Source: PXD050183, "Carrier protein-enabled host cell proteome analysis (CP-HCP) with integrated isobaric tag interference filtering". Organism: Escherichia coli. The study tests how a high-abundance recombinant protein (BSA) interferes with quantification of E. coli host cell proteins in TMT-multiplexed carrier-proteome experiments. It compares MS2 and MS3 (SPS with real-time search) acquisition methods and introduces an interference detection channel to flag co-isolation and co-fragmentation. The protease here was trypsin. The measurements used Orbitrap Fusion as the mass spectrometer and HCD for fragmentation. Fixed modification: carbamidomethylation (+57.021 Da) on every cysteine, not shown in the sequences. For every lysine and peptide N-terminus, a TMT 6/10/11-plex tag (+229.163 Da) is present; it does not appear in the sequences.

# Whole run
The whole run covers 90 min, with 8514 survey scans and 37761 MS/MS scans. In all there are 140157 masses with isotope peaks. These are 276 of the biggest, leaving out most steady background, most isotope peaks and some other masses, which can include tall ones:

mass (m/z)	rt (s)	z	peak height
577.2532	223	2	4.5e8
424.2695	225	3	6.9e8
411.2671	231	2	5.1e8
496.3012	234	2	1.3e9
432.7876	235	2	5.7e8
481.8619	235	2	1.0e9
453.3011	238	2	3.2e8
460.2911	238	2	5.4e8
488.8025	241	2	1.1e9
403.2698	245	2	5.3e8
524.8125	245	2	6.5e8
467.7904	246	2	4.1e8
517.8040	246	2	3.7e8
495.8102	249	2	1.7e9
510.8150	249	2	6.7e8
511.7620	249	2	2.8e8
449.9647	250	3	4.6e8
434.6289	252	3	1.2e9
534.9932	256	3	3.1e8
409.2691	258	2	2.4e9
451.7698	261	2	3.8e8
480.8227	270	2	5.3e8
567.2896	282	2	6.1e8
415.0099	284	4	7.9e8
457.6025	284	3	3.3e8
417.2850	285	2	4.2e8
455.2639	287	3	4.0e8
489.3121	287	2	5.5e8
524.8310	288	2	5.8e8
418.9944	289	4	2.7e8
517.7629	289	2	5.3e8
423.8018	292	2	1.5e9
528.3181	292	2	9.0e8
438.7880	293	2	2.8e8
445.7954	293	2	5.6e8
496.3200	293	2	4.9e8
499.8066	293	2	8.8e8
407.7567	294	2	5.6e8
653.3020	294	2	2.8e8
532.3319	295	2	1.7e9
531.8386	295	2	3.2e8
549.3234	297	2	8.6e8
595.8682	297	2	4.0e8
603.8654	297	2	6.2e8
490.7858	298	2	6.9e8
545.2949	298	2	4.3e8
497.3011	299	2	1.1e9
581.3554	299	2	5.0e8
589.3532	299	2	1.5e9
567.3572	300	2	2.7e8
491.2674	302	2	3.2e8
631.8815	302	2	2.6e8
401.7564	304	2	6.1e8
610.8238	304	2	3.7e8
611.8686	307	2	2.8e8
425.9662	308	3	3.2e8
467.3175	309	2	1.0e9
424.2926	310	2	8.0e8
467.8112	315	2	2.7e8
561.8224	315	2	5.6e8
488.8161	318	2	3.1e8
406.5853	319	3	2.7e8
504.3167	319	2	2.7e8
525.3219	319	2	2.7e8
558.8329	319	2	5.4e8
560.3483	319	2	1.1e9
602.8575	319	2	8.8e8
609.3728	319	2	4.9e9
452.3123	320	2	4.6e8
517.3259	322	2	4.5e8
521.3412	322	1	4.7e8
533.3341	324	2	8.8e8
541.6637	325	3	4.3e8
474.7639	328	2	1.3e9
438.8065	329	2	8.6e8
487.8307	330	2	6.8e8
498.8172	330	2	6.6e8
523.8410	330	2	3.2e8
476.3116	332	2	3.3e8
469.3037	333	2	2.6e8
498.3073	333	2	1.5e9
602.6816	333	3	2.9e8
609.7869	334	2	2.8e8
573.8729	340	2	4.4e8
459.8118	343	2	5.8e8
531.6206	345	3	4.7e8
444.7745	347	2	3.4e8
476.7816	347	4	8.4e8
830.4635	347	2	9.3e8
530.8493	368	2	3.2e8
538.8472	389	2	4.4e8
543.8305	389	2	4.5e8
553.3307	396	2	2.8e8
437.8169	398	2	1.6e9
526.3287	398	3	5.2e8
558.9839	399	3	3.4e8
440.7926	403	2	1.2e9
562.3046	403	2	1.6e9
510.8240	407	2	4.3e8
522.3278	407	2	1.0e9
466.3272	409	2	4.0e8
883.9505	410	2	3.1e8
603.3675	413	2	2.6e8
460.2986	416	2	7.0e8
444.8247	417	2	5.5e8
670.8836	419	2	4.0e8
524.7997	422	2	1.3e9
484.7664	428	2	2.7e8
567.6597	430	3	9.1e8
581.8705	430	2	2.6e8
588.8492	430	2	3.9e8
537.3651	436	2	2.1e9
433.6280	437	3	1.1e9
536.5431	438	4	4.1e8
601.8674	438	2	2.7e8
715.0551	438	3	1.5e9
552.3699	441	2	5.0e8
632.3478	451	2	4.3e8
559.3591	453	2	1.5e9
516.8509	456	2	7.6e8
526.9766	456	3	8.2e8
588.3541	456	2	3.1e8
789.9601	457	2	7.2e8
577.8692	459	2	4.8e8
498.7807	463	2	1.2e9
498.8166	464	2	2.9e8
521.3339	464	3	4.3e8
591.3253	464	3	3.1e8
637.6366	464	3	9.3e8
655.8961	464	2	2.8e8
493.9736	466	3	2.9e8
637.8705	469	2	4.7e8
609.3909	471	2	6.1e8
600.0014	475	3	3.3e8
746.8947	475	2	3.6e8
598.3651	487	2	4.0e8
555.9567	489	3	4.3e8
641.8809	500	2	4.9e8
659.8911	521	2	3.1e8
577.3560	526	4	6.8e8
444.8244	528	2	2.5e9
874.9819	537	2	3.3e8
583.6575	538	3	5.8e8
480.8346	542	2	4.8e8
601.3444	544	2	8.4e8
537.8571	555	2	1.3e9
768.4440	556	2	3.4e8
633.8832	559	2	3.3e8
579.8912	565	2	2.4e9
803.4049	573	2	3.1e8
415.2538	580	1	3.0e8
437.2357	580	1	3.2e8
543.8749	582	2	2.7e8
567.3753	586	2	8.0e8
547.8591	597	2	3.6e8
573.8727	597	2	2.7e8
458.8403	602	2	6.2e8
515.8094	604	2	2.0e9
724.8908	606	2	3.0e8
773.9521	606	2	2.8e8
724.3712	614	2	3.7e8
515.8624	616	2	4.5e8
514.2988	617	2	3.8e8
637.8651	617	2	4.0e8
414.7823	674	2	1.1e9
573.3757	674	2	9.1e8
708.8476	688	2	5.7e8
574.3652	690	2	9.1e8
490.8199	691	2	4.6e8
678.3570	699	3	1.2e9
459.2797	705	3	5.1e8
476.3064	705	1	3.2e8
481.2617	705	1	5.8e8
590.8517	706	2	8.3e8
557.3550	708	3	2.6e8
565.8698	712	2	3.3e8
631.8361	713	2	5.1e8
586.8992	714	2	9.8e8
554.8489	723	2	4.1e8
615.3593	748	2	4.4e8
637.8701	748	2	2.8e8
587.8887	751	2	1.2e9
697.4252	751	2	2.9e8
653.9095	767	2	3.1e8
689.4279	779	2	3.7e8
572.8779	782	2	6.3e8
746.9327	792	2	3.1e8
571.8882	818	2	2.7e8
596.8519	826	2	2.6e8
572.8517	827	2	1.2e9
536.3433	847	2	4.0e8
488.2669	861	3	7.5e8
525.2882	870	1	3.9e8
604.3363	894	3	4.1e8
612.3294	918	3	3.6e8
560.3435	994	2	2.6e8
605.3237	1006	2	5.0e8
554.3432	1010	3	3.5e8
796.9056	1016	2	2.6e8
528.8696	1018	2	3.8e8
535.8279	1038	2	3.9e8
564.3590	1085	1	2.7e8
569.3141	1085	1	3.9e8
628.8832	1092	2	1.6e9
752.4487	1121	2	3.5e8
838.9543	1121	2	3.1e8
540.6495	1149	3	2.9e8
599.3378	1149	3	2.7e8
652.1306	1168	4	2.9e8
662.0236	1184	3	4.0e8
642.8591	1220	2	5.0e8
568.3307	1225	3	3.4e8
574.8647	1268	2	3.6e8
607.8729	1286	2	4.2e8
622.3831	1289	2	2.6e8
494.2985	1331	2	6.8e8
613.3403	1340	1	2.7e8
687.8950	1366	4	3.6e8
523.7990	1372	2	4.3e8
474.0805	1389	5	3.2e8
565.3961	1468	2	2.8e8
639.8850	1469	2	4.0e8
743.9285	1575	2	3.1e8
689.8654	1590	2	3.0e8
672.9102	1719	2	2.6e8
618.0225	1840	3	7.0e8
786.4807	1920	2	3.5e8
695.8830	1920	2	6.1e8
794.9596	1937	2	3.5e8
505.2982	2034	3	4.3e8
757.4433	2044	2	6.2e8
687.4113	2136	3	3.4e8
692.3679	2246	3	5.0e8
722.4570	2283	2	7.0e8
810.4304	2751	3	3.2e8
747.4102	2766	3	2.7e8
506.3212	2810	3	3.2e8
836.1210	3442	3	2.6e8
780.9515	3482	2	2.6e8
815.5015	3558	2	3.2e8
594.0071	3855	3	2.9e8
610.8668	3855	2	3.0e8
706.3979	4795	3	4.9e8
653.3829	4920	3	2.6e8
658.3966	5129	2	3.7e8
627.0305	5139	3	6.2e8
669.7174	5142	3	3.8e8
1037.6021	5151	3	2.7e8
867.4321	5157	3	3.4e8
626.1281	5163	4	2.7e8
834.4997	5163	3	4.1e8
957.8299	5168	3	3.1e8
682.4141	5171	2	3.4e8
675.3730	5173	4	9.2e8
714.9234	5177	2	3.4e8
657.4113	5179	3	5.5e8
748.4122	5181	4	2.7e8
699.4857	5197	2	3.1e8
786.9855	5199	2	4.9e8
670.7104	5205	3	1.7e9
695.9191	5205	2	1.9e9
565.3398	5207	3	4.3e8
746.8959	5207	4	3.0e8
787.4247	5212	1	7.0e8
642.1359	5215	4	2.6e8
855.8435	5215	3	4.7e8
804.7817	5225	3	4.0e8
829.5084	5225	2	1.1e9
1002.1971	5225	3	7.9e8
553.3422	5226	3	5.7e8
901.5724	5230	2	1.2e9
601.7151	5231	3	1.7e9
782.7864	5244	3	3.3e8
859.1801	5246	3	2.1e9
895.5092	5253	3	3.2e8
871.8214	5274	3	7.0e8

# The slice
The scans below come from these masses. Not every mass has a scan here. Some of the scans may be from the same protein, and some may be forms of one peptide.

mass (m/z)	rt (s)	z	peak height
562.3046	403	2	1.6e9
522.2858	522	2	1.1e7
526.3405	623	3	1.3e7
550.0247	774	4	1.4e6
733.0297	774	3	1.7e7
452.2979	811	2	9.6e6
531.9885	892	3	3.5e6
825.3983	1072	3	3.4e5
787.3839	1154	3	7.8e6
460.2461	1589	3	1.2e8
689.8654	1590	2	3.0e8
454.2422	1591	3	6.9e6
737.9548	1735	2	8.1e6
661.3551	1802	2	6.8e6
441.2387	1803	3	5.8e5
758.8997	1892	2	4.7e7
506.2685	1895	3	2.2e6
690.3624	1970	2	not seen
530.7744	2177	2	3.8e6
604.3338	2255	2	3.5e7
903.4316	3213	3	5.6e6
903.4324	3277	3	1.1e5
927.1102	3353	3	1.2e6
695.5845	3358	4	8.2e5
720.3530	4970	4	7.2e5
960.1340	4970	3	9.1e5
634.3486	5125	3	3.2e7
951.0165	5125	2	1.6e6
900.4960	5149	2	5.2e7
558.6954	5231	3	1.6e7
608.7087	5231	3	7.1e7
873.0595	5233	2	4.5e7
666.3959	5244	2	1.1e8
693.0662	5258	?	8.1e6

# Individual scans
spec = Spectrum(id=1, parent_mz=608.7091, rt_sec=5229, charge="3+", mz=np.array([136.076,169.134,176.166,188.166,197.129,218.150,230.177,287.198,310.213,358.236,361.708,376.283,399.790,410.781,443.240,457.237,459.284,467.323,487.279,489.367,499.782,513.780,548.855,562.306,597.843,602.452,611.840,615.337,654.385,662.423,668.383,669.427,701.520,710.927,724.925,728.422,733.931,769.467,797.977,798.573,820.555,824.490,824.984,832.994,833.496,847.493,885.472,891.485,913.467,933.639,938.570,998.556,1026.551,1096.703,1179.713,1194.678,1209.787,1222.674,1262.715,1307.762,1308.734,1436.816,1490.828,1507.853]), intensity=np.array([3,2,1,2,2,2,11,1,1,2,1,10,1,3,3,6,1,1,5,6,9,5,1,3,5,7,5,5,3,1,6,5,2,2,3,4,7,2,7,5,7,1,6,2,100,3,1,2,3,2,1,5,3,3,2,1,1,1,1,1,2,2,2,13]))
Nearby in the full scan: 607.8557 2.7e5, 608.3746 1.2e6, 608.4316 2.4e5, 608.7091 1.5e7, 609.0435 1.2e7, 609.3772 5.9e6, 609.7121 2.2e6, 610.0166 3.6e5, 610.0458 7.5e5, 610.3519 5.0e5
Candidate: unidentified

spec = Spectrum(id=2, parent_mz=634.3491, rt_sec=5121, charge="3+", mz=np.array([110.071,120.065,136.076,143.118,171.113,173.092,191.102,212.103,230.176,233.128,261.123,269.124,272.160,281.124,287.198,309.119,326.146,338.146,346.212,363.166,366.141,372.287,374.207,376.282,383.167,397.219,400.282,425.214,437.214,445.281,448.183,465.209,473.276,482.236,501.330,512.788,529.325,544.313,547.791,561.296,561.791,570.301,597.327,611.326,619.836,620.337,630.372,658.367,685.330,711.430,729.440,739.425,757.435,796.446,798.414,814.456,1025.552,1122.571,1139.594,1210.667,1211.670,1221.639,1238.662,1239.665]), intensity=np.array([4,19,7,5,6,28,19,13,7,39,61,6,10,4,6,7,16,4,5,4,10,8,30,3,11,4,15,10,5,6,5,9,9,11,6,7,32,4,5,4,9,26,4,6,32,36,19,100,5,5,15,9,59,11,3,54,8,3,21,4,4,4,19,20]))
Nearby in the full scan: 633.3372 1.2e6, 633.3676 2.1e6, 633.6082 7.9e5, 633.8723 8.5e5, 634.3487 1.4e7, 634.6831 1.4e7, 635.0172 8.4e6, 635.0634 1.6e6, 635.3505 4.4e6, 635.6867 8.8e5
Candidate: GIEEVGPNNVPYIVAT (very strong)
Fragment assignments: b4 at 658.367, int. PY at 261.123, b5 at 757.435, b6 at 814.456, int. PY-28 at 233.128, b3 at 529.325, int. PYI at 374.207, y2-18 at 173.092, b9 at 1139.594, b10 isotope at 1239.665, y1 at 120.065, a4 at 630.372, b10 at 1238.662, y2 at 191.102, int. PNN at 326.146, a5 at 729.440, b2 at 400.282, int. PN at 212.103, int. GPNN at 383.167, b6-18 at 796.446, int. PNNV at 425.214, y3-18 at 272.160, int. VPYI at 473.276, b5-18 at 739.425, a2 at 372.287, b8 at 1025.552, immonium Y at 136.076, int. GPN at 269.124, b1 at 287.198, int. VA at 171.113, a3 at 501.330, int. PNNVPY at 685.330, int. VA-28 at 143.118, a10 isotope at 1211.670, int. PYIVA at 544.313, a10 at 1210.667, b10-17 at 1221.639, b9-17 at 1122.571

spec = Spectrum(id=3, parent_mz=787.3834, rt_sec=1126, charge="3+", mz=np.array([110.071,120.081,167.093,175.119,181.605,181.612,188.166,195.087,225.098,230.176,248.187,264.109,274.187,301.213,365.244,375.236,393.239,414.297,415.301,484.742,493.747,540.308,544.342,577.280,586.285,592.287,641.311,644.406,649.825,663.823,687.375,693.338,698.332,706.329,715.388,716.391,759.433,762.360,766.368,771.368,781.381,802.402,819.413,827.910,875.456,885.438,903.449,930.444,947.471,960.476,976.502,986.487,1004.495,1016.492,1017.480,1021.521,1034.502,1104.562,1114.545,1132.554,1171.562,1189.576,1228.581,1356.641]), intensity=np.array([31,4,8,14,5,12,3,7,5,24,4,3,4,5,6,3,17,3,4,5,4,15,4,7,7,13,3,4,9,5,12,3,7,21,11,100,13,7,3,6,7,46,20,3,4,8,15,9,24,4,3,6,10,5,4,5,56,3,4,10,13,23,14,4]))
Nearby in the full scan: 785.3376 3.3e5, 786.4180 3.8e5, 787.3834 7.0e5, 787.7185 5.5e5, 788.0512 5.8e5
Candidate: YFFDTTQGHSQINGCTVR (very strong)
Fragment assignments: y9 at 1034.502, b4 at 802.402, immonium H at 110.071, y8 at 947.471, b8 at 1189.576, y6 at 706.329, y7 at 819.413, b1 at 393.239, b5 at 903.449, b2 at 540.308, y11 at 1228.581, y1 at 175.119, y5 at 592.287, y10 at 1171.562, b3 at 687.375, b6 at 1004.495, b7 at 1132.554, y8-17 at 930.444, int. GH-28 at 167.093, b5-18 at 885.438, parent-18^3+ at 781.381, int. GH at 195.087, y10^2+ at 586.285, b11-18^2+ at 762.360, b10-18^2+ at 698.332, y10-18^2+ at 577.280, b6-18 at 986.487, a1 at 365.244, b11^2+ at 771.368, y9-18 at 1016.492, b9^2+ at 663.823, int. HS at 225.098, immonium F at 120.081, y2 at 274.187, y9-17 at 1017.480, y12 at 1356.641, a5 at 875.456, b7-18 at 1114.545, b12^2+ at 827.910, a7 at 1104.562, a6 at 976.502, y3 at 375.236

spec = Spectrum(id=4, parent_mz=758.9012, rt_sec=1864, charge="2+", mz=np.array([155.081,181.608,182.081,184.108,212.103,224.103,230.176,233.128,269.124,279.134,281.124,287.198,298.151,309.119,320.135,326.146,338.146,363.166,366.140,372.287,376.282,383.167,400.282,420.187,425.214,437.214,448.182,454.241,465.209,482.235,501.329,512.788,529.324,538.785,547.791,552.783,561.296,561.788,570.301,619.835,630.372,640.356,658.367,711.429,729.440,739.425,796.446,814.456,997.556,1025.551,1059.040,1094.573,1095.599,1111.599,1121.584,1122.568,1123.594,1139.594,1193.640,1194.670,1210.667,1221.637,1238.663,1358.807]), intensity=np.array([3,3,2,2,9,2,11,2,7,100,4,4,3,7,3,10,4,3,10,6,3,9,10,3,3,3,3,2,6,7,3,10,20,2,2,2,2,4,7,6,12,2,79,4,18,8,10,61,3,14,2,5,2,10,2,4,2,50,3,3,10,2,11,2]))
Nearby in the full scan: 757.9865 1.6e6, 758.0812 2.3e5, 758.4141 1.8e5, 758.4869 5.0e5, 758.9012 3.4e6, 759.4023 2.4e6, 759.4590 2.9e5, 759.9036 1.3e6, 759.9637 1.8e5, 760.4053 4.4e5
Relative to scan 2, this peptide measures about 384.24 Da lighter. Shared peaks include scan 2's b2, b3, b4, b6, b8, b9 and b10.
Candidate: GIEEVGPNNVPY (very strong)
Fragment assignments: y2 at 279.134, b4 at 658.367, b6 at 814.456, b9 at 1139.594, b3 at 529.324, b8 at 1025.551, a4 at 630.372, b10 at 1238.663, a9 at 1111.599, a10 at 1210.667, b6-18 at 796.446, int. PNN at 326.146, b2 at 400.282, int. PN at 212.103, int. GPNN at 383.167, b5-18 at 739.425, int. GPN at 269.124, a2 at 372.287, b9-17 at 1122.568, a3 at 501.329, int. PNNV at 425.214, a8 at 997.556, int. GP at 155.081, b9-18 at 1121.584, y1 at 182.081, int. PN-28 at 184.108, b4-18 at 640.356, b10-17 at 1221.637

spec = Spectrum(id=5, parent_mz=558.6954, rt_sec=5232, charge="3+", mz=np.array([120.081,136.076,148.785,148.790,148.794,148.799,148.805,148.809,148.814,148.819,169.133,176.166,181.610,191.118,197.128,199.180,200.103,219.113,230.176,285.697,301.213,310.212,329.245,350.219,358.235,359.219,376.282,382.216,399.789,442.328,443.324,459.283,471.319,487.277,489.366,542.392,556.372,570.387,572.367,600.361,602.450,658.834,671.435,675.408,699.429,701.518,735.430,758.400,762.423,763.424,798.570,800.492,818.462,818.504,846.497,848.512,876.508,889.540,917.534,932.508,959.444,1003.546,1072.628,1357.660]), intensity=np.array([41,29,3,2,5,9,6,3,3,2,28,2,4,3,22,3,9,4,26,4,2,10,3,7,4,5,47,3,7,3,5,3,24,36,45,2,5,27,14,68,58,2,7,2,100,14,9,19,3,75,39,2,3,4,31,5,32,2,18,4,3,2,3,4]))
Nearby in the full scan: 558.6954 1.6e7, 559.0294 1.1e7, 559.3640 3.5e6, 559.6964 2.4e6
Candidate: EQIYIPVLIK (very strong)
Fragment assignments: b4 at 763.424, b3 at 600.361, y3 at 602.450, y1 at 376.282, y2 at 489.366, y5 at 798.570, b2 at 487.277, b5 at 876.508, immonium Y at 136.076, int. PV-28 at 169.133, int. PV at 197.128, a3 at 572.367, y4 at 701.518, a4 at 735.430, y5^2+ at 399.789, b1 at 359.219, a5 at 848.512, a2 at 459.283, b7 at 1072.628

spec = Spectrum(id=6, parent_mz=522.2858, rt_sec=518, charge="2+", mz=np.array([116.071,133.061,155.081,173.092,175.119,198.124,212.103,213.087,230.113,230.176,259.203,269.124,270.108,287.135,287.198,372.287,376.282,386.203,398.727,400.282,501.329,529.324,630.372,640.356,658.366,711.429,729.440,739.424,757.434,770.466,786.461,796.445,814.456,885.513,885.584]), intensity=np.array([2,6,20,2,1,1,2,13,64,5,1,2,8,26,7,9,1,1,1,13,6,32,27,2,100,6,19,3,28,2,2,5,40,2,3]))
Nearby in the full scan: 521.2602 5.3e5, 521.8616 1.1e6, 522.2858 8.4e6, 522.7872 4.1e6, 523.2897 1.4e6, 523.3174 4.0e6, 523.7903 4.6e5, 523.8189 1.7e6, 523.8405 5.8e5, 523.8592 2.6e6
Against scan 4, the neutral mass is about 473.23 Da lighter. The peaks in common include that scan's b2, b3, b4 and b6.
Candidate: GIEEVGPN (very strong)
Fragment assignments: b4 at 658.366, y2 at 230.113, b6 at 814.456, b3 at 529.324, b5 at 757.434, a4 at 630.372, y3 at 287.135, int. GP at 155.081, a5 at 729.440, b2 at 400.282, y2-17 at 213.087, a2 at 372.287, y3-17 at 270.108, b1 at 287.198, y1 at 133.061, a3 at 501.329, b6-18 at 796.445, b5-18 at 739.424, b4-18 at 640.356, a6 at 786.461, y2-18 at 212.103, y3-18 at 269.124, a1 at 259.203, y4 at 386.203

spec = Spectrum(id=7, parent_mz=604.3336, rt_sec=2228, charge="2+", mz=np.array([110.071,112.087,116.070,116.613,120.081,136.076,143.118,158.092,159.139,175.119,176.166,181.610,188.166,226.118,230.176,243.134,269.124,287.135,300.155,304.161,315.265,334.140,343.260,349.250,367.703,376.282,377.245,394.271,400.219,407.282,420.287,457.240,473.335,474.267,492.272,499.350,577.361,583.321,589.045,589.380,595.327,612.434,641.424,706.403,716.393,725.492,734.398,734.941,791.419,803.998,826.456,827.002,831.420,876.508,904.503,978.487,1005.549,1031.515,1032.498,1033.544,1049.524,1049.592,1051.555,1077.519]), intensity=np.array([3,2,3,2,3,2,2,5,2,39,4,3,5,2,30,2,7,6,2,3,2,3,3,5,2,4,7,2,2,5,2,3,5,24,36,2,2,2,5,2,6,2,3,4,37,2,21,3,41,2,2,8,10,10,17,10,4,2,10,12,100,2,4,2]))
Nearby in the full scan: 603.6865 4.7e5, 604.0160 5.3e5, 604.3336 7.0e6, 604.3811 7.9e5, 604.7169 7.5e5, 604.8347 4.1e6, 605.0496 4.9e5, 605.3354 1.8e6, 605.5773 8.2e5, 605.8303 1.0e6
Candidate: FDLEGLER (very strong)
Fragment assignments: b5 at 791.419, y1 at 175.119, y6 at 716.393, b2 at 492.272, y4 at 474.267, b4 at 734.398, b6 at 904.503, b7 at 1033.544, y7 at 831.420, a6 at 876.508, b1 at 377.245, y2-17 at 287.135, parent-18^2+ at 595.327, y1-17 at 158.092, a1 at 349.250, a4 at 706.403, a7 at 1005.549, y4-17 at 457.240, immonium F at 120.081, y2 at 304.161, int. LEG at 300.155, a3 at 577.361, y3-17 at 400.219, immonium R-17 at 112.087, int. LE at 243.134

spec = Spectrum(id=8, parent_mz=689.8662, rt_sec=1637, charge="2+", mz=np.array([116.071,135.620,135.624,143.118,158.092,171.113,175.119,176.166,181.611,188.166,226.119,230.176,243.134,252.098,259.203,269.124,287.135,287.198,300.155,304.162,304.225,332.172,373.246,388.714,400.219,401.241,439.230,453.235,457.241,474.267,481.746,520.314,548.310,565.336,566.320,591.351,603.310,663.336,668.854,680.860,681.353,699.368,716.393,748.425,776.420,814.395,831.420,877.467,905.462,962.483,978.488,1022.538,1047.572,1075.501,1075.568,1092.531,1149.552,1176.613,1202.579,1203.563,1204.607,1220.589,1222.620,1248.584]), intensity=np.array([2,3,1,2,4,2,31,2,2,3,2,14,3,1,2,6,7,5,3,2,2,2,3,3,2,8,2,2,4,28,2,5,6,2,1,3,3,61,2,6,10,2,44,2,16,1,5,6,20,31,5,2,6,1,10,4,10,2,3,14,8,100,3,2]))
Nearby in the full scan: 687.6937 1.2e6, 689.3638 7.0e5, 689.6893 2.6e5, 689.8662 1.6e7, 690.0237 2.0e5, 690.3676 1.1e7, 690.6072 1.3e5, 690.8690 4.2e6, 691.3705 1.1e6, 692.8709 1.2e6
Relative to scan 7, the neutral mass is about 171.07 Da heavier. Recurring here: that scan's y1, y2, y4, y6 and y7. Shifted by that mass: that scan's b1 to 548.310 (b3 here), b2 to 663.336 (b4 here), b4 to 905.462 (b6 here), b5 to 962.483 (b7 here), b6 to 1075.568 (b8 here).
Candidate: GNFDLEGLER (very strong)
Fragment assignments: b4 at 663.336, y6 at 716.393, b7 at 962.483, y1 at 175.119, y4 at 474.267, b6 at 905.462, b5 at 776.420, b8 at 1075.568, parent-17^2+ at 681.353, b9 at 1204.607, b2 at 401.241, y2-17 at 287.135, a8 at 1047.572, parent-18^2+ at 680.860, a6 at 877.467, b3 at 548.310, a3 at 520.314, y7 at 831.420, y8 at 978.488, y9 at 1092.531, y1-17 at 158.092, y4-17 at 457.241, int. LEG at 300.155, int. LE at 243.134, y5 at 603.310, a2 at 373.246, y2 at 304.162, y3-17 at 400.219, int. GL at 171.113, int. GL-28 at 143.118, a9 at 1176.613, a5 at 748.425, y6-17 at 699.368, y9-17 at 1075.501, y7-17 at 814.395

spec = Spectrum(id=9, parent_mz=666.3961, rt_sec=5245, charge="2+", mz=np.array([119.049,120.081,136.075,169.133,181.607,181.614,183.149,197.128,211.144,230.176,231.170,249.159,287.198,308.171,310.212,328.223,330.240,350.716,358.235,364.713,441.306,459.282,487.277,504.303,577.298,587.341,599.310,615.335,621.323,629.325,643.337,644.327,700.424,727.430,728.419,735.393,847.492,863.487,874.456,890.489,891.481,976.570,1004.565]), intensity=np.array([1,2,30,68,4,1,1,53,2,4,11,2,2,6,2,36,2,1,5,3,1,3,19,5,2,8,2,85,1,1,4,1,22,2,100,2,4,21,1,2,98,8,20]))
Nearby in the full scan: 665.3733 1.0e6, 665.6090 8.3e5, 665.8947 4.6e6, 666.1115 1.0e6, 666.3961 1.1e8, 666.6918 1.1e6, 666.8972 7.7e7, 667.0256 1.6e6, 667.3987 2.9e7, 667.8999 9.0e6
Candidate: GAEQIYIPVL (very strong)
Fragment assignments: b5 at 728.419, b6 at 891.481, b4 at 615.335, int. PV-28 at 169.133, int. PV at 197.128, y3 at 328.223, immonium Y at 136.075, a5 at 700.424, a6 at 863.487, b7 at 1004.565, b3 at 487.277, y2 at 231.170, a4 at 587.341, a7 at 976.570, b2 at 358.235, a3 at 459.282, int. IP at 211.144, y3-18 at 310.212, a2 at 330.240, y4 at 441.306, int. IP-28 at 183.149, b6-17 at 874.456

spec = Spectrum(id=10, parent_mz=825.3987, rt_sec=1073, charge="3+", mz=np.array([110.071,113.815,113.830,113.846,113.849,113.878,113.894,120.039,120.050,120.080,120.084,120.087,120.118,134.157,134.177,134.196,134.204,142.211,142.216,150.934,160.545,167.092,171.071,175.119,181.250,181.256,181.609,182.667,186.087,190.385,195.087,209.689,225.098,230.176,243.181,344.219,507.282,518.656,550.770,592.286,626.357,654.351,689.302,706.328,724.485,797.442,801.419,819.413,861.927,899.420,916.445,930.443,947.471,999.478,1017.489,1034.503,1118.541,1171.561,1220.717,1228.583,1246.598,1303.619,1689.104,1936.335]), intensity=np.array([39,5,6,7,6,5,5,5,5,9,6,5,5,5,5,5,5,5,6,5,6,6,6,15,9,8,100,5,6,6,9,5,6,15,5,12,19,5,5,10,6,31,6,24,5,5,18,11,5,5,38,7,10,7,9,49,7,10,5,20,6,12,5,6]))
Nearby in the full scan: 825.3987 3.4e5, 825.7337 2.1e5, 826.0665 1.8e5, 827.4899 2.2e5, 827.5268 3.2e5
Compared with scan 3, the neutral mass is about 114.05 Da heavier. Shared peaks include that scan's y1, y5, y6, y7, y8, y9, y10 and y11. Moved by the same mass: that scan's b1 to 507.282 (b2 here), b2 to 654.351 (b3 here), b3 to 801.419 (b4 here), b4 to 916.445 (b5 here), b5 to 1017.489 (b6 here).
Candidate: NYFFDTTQGHSQINGCTVR (very strong)
Fragment assignments: y9 at 1034.503, immonium H at 110.071, b5 at 916.445, b3 at 654.351, y6 at 706.328, y11 at 1228.583, b2 at 507.282, b4 at 801.419, y1 at 175.119, b9 at 1303.619, b1 at 344.219, y7 at 819.413, y5 at 592.286, y8 at 947.471, y10 at 1171.561, int. GH at 195.087, b6 at 1017.489, immonium F at 120.080, b7 at 1118.541, y8-17 at 930.443, b6-18 at 999.478, b8 at 1246.598, int. QG at 186.087, a3 at 626.357, y6-17 at 689.302, int. HS at 225.098, int. GH-28 at 167.092, b5-17 at 899.420

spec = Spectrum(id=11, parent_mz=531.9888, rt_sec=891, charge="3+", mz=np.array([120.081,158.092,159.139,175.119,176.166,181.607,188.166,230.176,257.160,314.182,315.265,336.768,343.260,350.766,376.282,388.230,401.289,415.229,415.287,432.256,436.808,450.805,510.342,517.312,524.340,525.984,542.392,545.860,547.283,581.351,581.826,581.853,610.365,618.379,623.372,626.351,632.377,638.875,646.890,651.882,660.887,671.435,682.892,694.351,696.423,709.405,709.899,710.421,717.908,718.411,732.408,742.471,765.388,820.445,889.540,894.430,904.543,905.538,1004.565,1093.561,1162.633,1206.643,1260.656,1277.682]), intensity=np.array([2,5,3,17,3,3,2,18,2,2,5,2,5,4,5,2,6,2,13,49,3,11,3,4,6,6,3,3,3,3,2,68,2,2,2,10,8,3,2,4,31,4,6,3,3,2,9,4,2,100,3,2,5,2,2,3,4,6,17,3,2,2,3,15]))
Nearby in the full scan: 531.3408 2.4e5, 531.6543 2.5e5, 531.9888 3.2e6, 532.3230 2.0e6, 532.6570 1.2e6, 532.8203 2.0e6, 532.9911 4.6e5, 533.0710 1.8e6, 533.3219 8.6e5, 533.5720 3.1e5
Candidate: IKEAFDTGVR (very strong)
Fragment assignments: b6^2+ at 581.853, y4 at 432.256, b8^2+ at 660.887, y1 at 175.119, b3^2+ at 415.287, b4^2+ at 450.805, y9^2+ at 626.351, b7^2+ at 632.377, b5^2+ at 524.340, parent-18^3+ at 525.984, y7 at 765.388, a1 at 315.265, y1-17 at 158.092, b1 at 343.260, b8-18^2+ at 651.882, b2^2+ at 350.766, b9^2+ at 710.421, y6 at 694.351, y8 at 894.430, y5 at 547.283, y4-17 at 415.229, b7-18^2+ at 623.372, y2-17 at 257.160, immonium F at 120.081, y3-17 at 314.182

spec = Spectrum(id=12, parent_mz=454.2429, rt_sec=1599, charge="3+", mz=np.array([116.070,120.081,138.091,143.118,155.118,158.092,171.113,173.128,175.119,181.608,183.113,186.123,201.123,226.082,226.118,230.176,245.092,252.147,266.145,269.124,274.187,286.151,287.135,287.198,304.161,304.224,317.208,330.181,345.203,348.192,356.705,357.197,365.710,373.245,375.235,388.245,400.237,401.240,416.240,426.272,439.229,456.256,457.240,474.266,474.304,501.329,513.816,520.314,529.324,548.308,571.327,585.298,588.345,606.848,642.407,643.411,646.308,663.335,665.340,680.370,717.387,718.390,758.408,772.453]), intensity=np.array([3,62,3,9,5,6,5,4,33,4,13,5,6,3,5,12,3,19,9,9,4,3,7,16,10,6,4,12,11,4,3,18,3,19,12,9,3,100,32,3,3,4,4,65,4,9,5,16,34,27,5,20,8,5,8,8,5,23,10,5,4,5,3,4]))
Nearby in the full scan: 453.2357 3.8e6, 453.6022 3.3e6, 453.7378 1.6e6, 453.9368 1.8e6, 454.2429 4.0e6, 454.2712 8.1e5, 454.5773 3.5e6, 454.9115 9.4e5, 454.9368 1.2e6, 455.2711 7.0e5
Against scan 8, the neutral mass is about 18.01 Da lighter. Recurring here: scan 8's b4, y1, y2 and y4. Moved by the same mass: scan 8's y5 to 585.298.
Candidate: GNFDLE(-18.01)GLER (strong)
Fragment assignments: y4 at 474.266, immonium F at 120.081, y1 at 175.119, b4 at 663.335, y5 at 585.298, y2 at 304.161, int. GL-28 at 143.118, y2-17 at 287.135, y1-17 at 158.092, y6-18 at 680.370, b4-17 at 646.308, int. GL at 171.113, y4-17 at 457.240, y4-18 at 456.256, y2-18 at 286.151, b5-18 at 758.408

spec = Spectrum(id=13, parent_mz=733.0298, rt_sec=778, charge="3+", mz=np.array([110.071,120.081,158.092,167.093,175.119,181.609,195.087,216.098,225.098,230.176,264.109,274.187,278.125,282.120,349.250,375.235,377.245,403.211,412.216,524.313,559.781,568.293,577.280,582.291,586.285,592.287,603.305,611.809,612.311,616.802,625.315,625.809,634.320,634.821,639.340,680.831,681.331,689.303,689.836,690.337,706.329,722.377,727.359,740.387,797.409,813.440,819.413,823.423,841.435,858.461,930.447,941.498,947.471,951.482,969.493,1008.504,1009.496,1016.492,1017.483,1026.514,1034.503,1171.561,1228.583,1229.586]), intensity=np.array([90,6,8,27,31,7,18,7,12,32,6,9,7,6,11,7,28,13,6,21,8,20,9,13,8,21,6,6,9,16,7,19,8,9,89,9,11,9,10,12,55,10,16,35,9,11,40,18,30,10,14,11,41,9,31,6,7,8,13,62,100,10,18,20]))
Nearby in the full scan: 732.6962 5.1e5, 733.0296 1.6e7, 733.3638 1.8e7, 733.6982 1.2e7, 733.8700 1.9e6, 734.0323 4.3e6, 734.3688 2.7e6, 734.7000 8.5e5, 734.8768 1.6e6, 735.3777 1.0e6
Relative to scan 3, the neutral mass is about 163.06 Da lighter. Shared peaks include that scan's y5, y6, y7, y8, y9, y10, y10^2+ and y11. Moved by the same mass: scan 3's b3 to 524.313 (b2 here), b4 to 639.340 (b3 here), b5 to 740.387 (b4 here), b6 to 841.435 (b5 here), b7 to 969.493 (b6 here).
Candidate: FFDTTQGHSQINGCTVR (very strong)
Fragment assignments: y9 at 1034.503, immonium H at 110.071, b3 at 639.340, b7 at 1026.514, y6 at 706.329, y8 at 947.471, y7 at 819.413, b4 at 740.387, b6 at 969.493, y1 at 175.119, b5 at 841.435, int. GH-28 at 167.093, y5 at 592.287, b2 at 524.313, y11 isotope at 1229.586, b9^2+ at 625.809, b5-18 at 823.423, int. GH at 195.087, y11 at 1228.583, parent-17^3+ at 727.359, b9-18^2+ at 616.802, y8-17 at 930.447, b8^2+ at 582.291, y9-17 at 1017.483, b10^2+ isotope at 690.337, int. HS at 225.098, b10-18^2+ isotope at 681.331, a6 at 941.498, a5 at 813.440, y10 at 1171.561, b4-18 at 722.377, b10^2+ at 689.836, b10-18^2+ at 680.831, y10-18^2+ at 577.280, y6-17 at 689.303, y2 at 274.187, b6-18 at 951.482, y9-18 at 1016.492, y10^2+ at 586.285, y1-17 at 158.092, int. SQ at 216.098, y3 at 375.235, immonium F at 120.081, int. GHS at 282.120, int. GHS-18 at 264.109, b7-18 at 1008.504

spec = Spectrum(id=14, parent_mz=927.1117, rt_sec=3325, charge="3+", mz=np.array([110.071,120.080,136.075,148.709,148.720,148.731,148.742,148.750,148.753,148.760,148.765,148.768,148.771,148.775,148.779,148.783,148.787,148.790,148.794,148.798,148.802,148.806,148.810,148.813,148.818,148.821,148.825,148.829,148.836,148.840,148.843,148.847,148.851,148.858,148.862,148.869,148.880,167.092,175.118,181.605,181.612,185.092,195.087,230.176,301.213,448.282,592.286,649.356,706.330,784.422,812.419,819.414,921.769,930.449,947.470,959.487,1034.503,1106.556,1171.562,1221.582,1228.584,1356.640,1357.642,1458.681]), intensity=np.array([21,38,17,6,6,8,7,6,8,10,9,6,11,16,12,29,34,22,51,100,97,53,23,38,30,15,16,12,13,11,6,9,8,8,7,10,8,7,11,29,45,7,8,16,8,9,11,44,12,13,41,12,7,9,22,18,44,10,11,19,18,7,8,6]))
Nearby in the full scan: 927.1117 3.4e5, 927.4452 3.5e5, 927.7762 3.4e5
Against scan 10, this peptide measures about 305.14 Da heavier. Shared peaks include scan 10's y1, y5, y6, y7, y8, y9, y10 and y11. Shifted by that mass: scan 10's b1 to 649.356 (b4 here), b2 to 812.419 (b5 here), b3 to 959.487 (b6 here), b4 to 1106.556 (b7 here), b5 to 1221.582 (b8 here).
Candidate: AFSNYFFDTTQGHSQINGCTVR (very strong)
Fragment assignments: b4 at 649.356, y9 at 1034.503, b5 at 812.419, immonium F at 120.080, y8 at 947.470, immonium H at 110.071, b8 at 1221.582, b6 at 959.487, y11 at 1228.584, immonium Y at 136.075, a5 at 784.422, y7 at 819.414, y6 at 706.330, y1 at 175.118, y10 at 1171.562, y5 at 592.286, b7 at 1106.556, b2 at 448.282, y8-17 at 930.449, b1 at 301.213, y12 isotope at 1357.642, y12 at 1356.640

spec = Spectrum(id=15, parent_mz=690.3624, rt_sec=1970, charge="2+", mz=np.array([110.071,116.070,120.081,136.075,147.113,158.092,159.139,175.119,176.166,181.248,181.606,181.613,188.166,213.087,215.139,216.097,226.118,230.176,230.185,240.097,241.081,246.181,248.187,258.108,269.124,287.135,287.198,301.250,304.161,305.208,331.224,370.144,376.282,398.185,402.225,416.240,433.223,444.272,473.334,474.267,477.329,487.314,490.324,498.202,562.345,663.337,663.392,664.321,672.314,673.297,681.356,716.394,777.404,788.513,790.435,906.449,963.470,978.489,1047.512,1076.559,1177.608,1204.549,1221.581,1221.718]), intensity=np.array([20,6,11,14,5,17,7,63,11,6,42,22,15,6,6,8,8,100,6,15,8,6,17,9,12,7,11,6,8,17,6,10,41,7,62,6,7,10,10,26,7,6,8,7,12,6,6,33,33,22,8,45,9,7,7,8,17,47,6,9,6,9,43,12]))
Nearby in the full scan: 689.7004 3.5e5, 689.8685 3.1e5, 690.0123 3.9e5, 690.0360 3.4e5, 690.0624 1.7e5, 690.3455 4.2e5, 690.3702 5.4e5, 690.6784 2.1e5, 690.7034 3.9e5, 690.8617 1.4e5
Against scan 8, this peptide measures about 0.99 Da heavier. Recurring here: scan 8's y1, y2, y4, y6 and y8. Shifted by that mass: that scan's b2 to 402.225, b4 to 664.321, b5 to 777.404, b6 to 906.449, b7 to 963.470.
Candidate: GN(+0.98)FDLEGLER (very strong)
Fragment assignments: y1 at 175.119, b2 at 402.225, y8 at 978.489, y6 at 716.394, b4 at 664.321, y4 at 474.267, y1-17 at 158.092, b7 at 963.470, b1 at 287.198, immonium F at 120.081, b5 at 777.404, b8 at 1076.559, parent-18^2+ at 681.356, b6 at 906.449, y2 at 304.161, y2-17 at 287.135

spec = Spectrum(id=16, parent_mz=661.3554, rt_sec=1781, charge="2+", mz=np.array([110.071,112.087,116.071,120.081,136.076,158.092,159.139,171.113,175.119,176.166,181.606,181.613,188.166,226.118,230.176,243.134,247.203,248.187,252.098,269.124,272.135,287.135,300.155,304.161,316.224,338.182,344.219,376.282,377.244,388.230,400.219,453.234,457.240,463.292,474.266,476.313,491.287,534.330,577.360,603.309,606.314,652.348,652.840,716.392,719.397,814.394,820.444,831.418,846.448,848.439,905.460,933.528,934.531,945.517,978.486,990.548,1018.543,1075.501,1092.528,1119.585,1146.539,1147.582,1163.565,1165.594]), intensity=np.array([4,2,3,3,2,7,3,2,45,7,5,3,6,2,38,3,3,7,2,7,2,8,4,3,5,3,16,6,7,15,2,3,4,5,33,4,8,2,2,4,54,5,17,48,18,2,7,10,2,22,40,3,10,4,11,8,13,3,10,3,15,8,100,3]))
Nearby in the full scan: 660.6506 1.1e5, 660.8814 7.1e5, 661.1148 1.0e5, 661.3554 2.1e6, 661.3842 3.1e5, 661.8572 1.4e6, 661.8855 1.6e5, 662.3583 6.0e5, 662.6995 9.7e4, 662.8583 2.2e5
Relative to scan 8, the neutral mass is about 57.02 Da lighter. The peaks in common include that scan's y1, y2, y4, y5, y6, y7 and y8. Shifted by that mass: scan 8's b2 to 344.219 (b1 here), b3 to 491.287 (b2 here), b4 to 606.314 (b3 here), b5 to 719.397 (b4 here), b6 to 848.439 (b5 here).
Candidate: NFDLEGLER (very strong)
Fragment assignments: b3 at 606.314, y6 at 716.392, y1 at 175.119, b6 at 905.460, y4 at 474.266, b5 at 848.439, b4 at 719.397, parent-17^2+ at 652.840, b1 at 344.219, b7 at 1018.543, y8 at 978.486, y7 at 831.418, b8 at 1147.582, a7 at 990.548, y2-17 at 287.135, b2 at 491.287, y1-17 at 158.092, a5 at 820.444, a2 at 463.292, parent-18^2+ at 652.348, a1 at 316.224, y5 at 603.309, y4-17 at 457.240, int. LEG at 300.155, int. LE at 243.134, y2 at 304.161, immonium F at 120.081, a8 at 1119.585, y7-17 at 814.394, immonium R-17 at 112.087, y3-17 at 400.219, int. GL at 171.113

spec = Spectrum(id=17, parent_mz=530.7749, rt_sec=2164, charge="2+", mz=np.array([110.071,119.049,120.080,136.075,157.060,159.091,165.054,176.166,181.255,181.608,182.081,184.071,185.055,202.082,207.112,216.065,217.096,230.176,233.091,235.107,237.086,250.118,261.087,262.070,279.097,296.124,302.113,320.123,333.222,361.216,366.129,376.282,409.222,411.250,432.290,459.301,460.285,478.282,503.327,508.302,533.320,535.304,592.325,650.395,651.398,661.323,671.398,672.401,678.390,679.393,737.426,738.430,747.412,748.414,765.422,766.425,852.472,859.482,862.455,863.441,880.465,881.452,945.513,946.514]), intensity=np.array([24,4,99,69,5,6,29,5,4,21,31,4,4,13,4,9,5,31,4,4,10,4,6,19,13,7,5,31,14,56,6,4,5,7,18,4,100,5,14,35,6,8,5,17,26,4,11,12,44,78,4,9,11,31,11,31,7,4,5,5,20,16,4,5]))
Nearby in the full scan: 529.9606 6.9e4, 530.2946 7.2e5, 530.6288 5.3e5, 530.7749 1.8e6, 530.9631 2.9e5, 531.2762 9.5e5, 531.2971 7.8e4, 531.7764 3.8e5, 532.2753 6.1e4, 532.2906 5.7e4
Candidate: MVAFSNY (strong)
Fragment assignments: b2 at 460.285, immonium F at 120.080, immonium Y at 136.075, b1 at 361.216, b4 at 678.390, y1 at 182.081, a2 at 432.290, a4 at 650.395, a3 at 503.327, a1 at 333.222, int. SN at 202.082, y2-17 at 279.097, b5 at 765.422, b5-18 at 747.412, y2 at 296.124, y3-17 at 366.129, b6-17 at 862.455, int. FS-18 at 217.096, int. FS-28 at 207.112, int. FS at 235.107, int. SN-18 at 184.071, a5 at 737.426

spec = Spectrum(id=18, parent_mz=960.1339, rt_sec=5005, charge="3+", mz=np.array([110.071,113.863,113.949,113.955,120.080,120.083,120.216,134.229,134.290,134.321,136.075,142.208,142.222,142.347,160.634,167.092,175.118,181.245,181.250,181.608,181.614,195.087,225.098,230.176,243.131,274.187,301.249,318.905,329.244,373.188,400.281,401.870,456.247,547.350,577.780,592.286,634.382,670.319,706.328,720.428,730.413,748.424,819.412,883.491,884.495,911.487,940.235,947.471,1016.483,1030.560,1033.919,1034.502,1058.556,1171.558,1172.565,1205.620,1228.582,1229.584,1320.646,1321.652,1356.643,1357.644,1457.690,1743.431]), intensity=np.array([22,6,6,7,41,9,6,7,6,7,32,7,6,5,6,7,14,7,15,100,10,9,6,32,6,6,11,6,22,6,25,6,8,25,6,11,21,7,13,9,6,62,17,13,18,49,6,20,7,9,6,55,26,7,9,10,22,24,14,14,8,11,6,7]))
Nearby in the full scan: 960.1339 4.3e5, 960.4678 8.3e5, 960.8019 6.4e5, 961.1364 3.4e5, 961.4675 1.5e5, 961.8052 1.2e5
Against scan 14, this peptide measures about 99.07 Da heavier. The peaks in common include that scan's y5, y6, y7, y8, y9, y10, y11 and y12. Moved by the same mass: scan 14's b1 to 400.281 (b2 here), b2 to 547.350 (b3 here), b4 to 748.424 (b5 here), b5 to 911.487 (b6 here), b6 to 1058.556 (b7 here).
Candidate: VAFSNYFFDTTQGHSQINGCTVR (very strong)
Fragment assignments: b5 at 748.424, y9 at 1034.502, b6 at 911.487, immonium F at 120.080, immonium Y at 136.075, b7 at 1058.556, b3 at 547.350, b2 at 400.281, y11 isotope at 1229.584, y11 at 1228.582, immonium H at 110.071, b1 at 329.244, b4 at 634.382, y8 at 947.471, y7 at 819.412, b9 isotope at 1321.652, y1 at 175.118, b9 at 1320.646, a6 at 883.491, y6 at 706.328, y5 at 592.286, y12 isotope at 1357.644, b8 at 1205.620, int. GH at 195.087, a7 at 1030.560, a5 at 720.428, b19^2+ at 1172.565, y12 at 1356.643, y12-17^2+ at 670.319, y9-18 at 1016.483, int. GH-28 at 167.092, y10 at 1171.558, y10-17^2+ at 577.780, b5-18 at 730.413, y2 at 274.187, y13 at 1457.690, int. HS at 225.098

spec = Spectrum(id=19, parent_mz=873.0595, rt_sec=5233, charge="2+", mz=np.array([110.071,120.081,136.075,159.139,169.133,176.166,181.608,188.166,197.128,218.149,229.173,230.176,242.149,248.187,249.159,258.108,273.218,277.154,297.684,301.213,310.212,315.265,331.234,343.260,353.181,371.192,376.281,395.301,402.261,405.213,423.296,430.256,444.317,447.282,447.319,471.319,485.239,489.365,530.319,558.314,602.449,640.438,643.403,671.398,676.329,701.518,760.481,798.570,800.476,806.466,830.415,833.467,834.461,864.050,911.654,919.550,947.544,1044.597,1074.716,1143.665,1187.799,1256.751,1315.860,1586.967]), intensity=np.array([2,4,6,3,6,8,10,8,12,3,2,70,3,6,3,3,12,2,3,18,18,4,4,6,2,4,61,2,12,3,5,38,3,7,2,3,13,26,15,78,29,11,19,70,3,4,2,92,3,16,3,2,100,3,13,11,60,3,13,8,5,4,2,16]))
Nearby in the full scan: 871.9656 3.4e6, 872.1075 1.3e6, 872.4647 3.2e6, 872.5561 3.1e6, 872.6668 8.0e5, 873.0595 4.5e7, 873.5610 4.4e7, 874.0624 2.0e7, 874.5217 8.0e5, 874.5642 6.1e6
Relative to scan 5, the neutral mass is about 71.04 Da heavier. Shared peaks include that scan's y1, y2, y3, y4 and y5. Shifted by that mass: that scan's b1 to 430.256 (b2 here), b2 to 558.314 (b3 here), b3 to 671.398 (b4 here), b4 to 834.461 (b5 here), b5 to 947.544 (b6 here).
Candidate: AEQIYIPVLIK (very strong)
Fragment assignments: b5 at 834.461, y5 at 798.570, b3 at 558.314, b4 at 671.398, y1 at 376.281, b6 at 947.544, b2 at 430.256, y3 at 602.449, y2 at 489.365, a4 at 643.403, b1 at 301.213, int. IPV at 310.212, a5 at 806.466, a3 at 530.319, y6 at 911.654, y7 at 1074.716, a2 at 402.261, a1 at 273.218, int. PV at 197.128, a6 at 919.550, b8 at 1143.665, int. PV-28 at 169.133, immonium Y at 136.075, y8 at 1187.799, int. IPVL at 423.296, b9 at 1256.751, int. EQI at 371.192, y4 at 701.518, int. QI at 242.149, parent-18^2+ at 864.050, int. IY-28 at 249.159, b7 at 1044.597, int. QIY at 405.213, int. EQ at 258.108, int. EQI-18 at 353.181, int. IY at 277.154, y9 at 1315.860

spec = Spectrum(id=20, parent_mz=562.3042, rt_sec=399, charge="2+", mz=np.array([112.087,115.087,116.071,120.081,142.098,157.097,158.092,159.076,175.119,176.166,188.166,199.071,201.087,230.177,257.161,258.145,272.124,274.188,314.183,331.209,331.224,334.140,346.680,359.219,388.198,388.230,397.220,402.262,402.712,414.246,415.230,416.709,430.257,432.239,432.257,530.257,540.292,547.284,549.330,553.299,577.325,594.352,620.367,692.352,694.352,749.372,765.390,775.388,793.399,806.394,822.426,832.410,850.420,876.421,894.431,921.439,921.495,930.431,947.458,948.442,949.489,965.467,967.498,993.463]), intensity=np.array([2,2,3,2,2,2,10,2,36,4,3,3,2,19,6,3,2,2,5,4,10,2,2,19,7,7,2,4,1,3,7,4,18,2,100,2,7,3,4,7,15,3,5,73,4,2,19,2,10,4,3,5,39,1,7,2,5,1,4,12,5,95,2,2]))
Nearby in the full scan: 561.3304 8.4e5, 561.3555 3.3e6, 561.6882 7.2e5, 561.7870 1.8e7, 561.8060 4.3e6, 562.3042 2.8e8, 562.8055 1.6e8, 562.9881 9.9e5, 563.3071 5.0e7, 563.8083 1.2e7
Relative to scan 11, this peptide measures about 470.35 Da lighter. Recurring here: scan 11's y1, y4, y5, y6 and y7.
Candidate: EAFDTGVR (very strong)
Fragment assignments: y4 at 432.257, b4 at 692.352, b6 at 850.420, y1 at 175.119, b1 at 359.219, y7 at 765.390, b2 at 430.257, b3 at 577.325, a1 at 331.224, y1-17 at 158.092, b5 at 793.399, y4-17 at 415.230, parent-18^2+ at 553.299, y2-17 at 257.161, y3-17 at 314.183, b6-18 at 832.410, a7 at 921.495, b7 at 949.489, y6 at 694.352, a3 at 549.330, a2 at 402.262, y3 at 331.209, y5 at 547.284, y4-18 at 414.246, a6 at 822.426, int. TGV at 258.145, y5-17 at 530.257, immonium F at 120.081, int. GV at 157.097, b5-18 at 775.388, immonium R-17 at 112.087, y2 at 274.188, int. TG at 159.076, int. AFD at 334.140

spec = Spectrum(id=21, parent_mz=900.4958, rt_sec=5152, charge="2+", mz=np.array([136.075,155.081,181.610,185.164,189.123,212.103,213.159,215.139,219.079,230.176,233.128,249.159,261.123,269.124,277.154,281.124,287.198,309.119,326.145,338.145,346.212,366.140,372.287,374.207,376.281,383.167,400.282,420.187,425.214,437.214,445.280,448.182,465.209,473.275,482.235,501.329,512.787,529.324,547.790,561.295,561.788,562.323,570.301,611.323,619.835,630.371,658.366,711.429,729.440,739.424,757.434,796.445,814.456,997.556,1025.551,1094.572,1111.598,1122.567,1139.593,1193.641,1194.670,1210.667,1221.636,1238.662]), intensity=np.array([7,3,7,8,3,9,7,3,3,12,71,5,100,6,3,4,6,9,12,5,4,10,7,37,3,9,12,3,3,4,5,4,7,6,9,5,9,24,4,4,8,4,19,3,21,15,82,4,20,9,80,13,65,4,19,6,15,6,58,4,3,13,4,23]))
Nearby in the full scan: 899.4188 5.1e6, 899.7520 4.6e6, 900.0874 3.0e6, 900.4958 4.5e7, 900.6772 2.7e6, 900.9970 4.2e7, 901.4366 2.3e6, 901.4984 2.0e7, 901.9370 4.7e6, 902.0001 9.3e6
Relative to scan 2, this peptide measures about 101.05 Da lighter. Shared peaks include scan 2's b2, b3, b4, b5, b6, b8, b9 and b10.
Candidate: GIEEVGPNNVPYIVA (very strong)
Fragment assignments: int. PY at 261.123, b4 at 658.366, b5 at 757.434, int. PY-28 at 233.128, b6 at 814.456, b9 at 1139.593, int. PYI at 374.207, b3 at 529.324, b10 at 1238.662, a5 at 729.440, b8 at 1025.551, a4 at 630.371, a9 at 1111.598, b6-18 at 796.445, a10 at 1210.667, int. PNN at 326.145, b2 at 400.282, b5-18 at 739.424, int. GPNN at 383.167, int. PN at 212.103, int. IV-28 at 185.164, int. IV at 213.159, a2 at 372.287, immonium Y at 136.075, b1 at 287.198, int. VPYI at 473.275, int. GPN at 269.124, b9-17 at 1122.567, int. YI-28 at 249.159, a3 at 501.329, a8 at 997.556, b10-17 at 1221.636, y5 at 562.323, int. YI at 277.154, y2 at 189.123, int. GP at 155.081, int. PNNV at 425.214

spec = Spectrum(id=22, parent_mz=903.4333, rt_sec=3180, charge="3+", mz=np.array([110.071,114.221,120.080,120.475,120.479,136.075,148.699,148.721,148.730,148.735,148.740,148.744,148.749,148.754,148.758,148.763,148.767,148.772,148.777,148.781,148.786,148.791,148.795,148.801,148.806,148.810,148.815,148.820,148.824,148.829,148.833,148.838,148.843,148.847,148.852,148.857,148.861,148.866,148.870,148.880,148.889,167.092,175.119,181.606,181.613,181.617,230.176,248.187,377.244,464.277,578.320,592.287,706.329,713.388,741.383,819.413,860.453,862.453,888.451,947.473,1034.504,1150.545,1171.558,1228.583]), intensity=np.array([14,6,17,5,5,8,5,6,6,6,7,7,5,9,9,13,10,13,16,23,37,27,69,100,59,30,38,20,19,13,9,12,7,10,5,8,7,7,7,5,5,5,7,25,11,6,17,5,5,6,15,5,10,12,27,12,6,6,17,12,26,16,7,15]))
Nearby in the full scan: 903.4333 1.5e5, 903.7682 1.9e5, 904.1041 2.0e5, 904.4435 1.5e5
Compared with scan 14, this peptide measures about 71.04 Da lighter. Recurring here: that scan's y1, y5, y6, y7, y8, y9, y10 and y11. Moved by the same mass: that scan's b2 to 377.244 (b1 here), b4 to 578.320 (b3 here), b5 to 741.383 (b4 here), b6 to 888.451 (b5 here), b8 to 1150.545 (b7 here).
Candidate: FSNYFFDTTQGHSQINGCTVR (very strong)
Fragment assignments: b4 at 741.383, y9 at 1034.504, immonium F at 120.080, b5 at 888.451, b7 at 1150.545, y11 at 1228.583, b3 at 578.320, immonium H at 110.071, y7 at 819.413, y8 at 947.473, y6 at 706.329, immonium Y at 136.075, y1 at 175.119, y10 at 1171.558, b2 at 464.277, a5 at 860.453, y5 at 592.287, b1 at 377.244

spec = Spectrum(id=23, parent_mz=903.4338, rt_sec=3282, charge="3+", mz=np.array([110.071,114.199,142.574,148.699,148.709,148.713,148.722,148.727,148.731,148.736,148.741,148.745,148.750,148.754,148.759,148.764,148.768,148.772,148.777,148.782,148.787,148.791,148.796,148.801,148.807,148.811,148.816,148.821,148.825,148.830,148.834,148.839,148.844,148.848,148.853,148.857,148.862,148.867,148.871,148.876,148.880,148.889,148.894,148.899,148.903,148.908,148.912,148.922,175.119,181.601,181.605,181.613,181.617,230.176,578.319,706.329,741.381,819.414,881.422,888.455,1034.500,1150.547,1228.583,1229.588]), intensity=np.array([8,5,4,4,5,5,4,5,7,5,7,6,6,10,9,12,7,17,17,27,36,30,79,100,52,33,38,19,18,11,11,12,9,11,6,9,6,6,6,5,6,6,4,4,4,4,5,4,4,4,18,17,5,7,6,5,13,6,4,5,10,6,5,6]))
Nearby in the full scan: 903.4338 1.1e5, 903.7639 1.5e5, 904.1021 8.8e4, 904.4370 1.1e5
The same precursor as scan 22, but 2 min later. The peaks in common include scan 22's b4, b5, b7, y1, y6, y7, y9 and y11.
Candidate: FSNYFFDTTQGHSQINGCTVR (strong)
Fragment assignments: b4 at 741.381, y9 at 1034.500, immonium H at 110.071, y11 isotope at 1229.588, b3 at 578.319, b7 at 1150.547, y7 at 819.414, b5 at 888.455, y6 at 706.329, y11 at 1228.583, b13^2+ at 881.422, y1 at 175.119

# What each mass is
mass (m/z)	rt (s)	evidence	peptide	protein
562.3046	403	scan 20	EAFDTGVR	tnaA
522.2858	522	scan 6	GIEEVGPN	tnaA
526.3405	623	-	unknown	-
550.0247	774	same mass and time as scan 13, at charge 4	FFDTTQGHSQINGCTVR	tnaA
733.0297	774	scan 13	FFDTTQGHSQINGCTVR	tnaA
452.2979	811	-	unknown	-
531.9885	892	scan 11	IKEAFDTGVR	tnaA
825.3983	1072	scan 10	NYFFDTTQGHSQINGCTVR	tnaA
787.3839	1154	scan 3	YFFDTTQGHSQINGCTVR	tnaA
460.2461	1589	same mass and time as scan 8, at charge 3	GNFDLEGLER	tnaA
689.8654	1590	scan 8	GNFDLEGLER	tnaA
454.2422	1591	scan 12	GNFDLE(-18.01)GLER	tnaA
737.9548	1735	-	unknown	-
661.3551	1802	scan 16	NFDLEGLER	tnaA
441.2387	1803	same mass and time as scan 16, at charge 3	NFDLEGLER	tnaA
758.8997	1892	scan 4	GIEEVGPNNVPY	tnaA
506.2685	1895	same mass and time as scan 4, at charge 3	GIEEVGPNNVPY	tnaA
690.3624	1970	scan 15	GN(+0.98)FDLEGLER	tnaA
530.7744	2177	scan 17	MVAFSNY	tnaA
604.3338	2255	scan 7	FDLEGLER	tnaA
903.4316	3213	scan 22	FSNYFFDTTQGHSQINGCTVR	tnaA
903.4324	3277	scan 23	FSNYFFDTTQGHSQINGCTVR	tnaA
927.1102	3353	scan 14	AFSNYFFDTTQGHSQINGCTVR	tnaA
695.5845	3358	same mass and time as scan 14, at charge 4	AFSNYFFDTTQGHSQINGCTVR	tnaA
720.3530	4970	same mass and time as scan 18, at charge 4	VAFSNYFFDTTQGHSQINGCTVR	tnaA
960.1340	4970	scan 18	VAFSNYFFDTTQGHSQINGCTVR	tnaA
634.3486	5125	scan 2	GIEEVGPNNVPYIVAT	tnaA
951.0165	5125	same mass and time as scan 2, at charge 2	GIEEVGPNNVPYIVAT	tnaA
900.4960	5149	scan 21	GIEEVGPNNVPYIVA	tnaA
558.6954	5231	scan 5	EQIYIPVLIK	tnaA
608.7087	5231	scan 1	unknown	-
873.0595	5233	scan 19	AEQIYIPVLIK	tnaA
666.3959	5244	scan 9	GAEQIYIPVL	tnaA
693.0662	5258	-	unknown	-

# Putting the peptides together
- Scans 2, 3, 4, 5, 6, 7, 8, 9, 10, 11, 12, 13, 14, 15, 16, 17, 18, 19, 20, 21, 22 and 23: 19 peptides of Tryptophanase (tnaA, P0A853). These scans cover residues 104-115, 128-151, 155-164 and 169-194 of its 471 residues.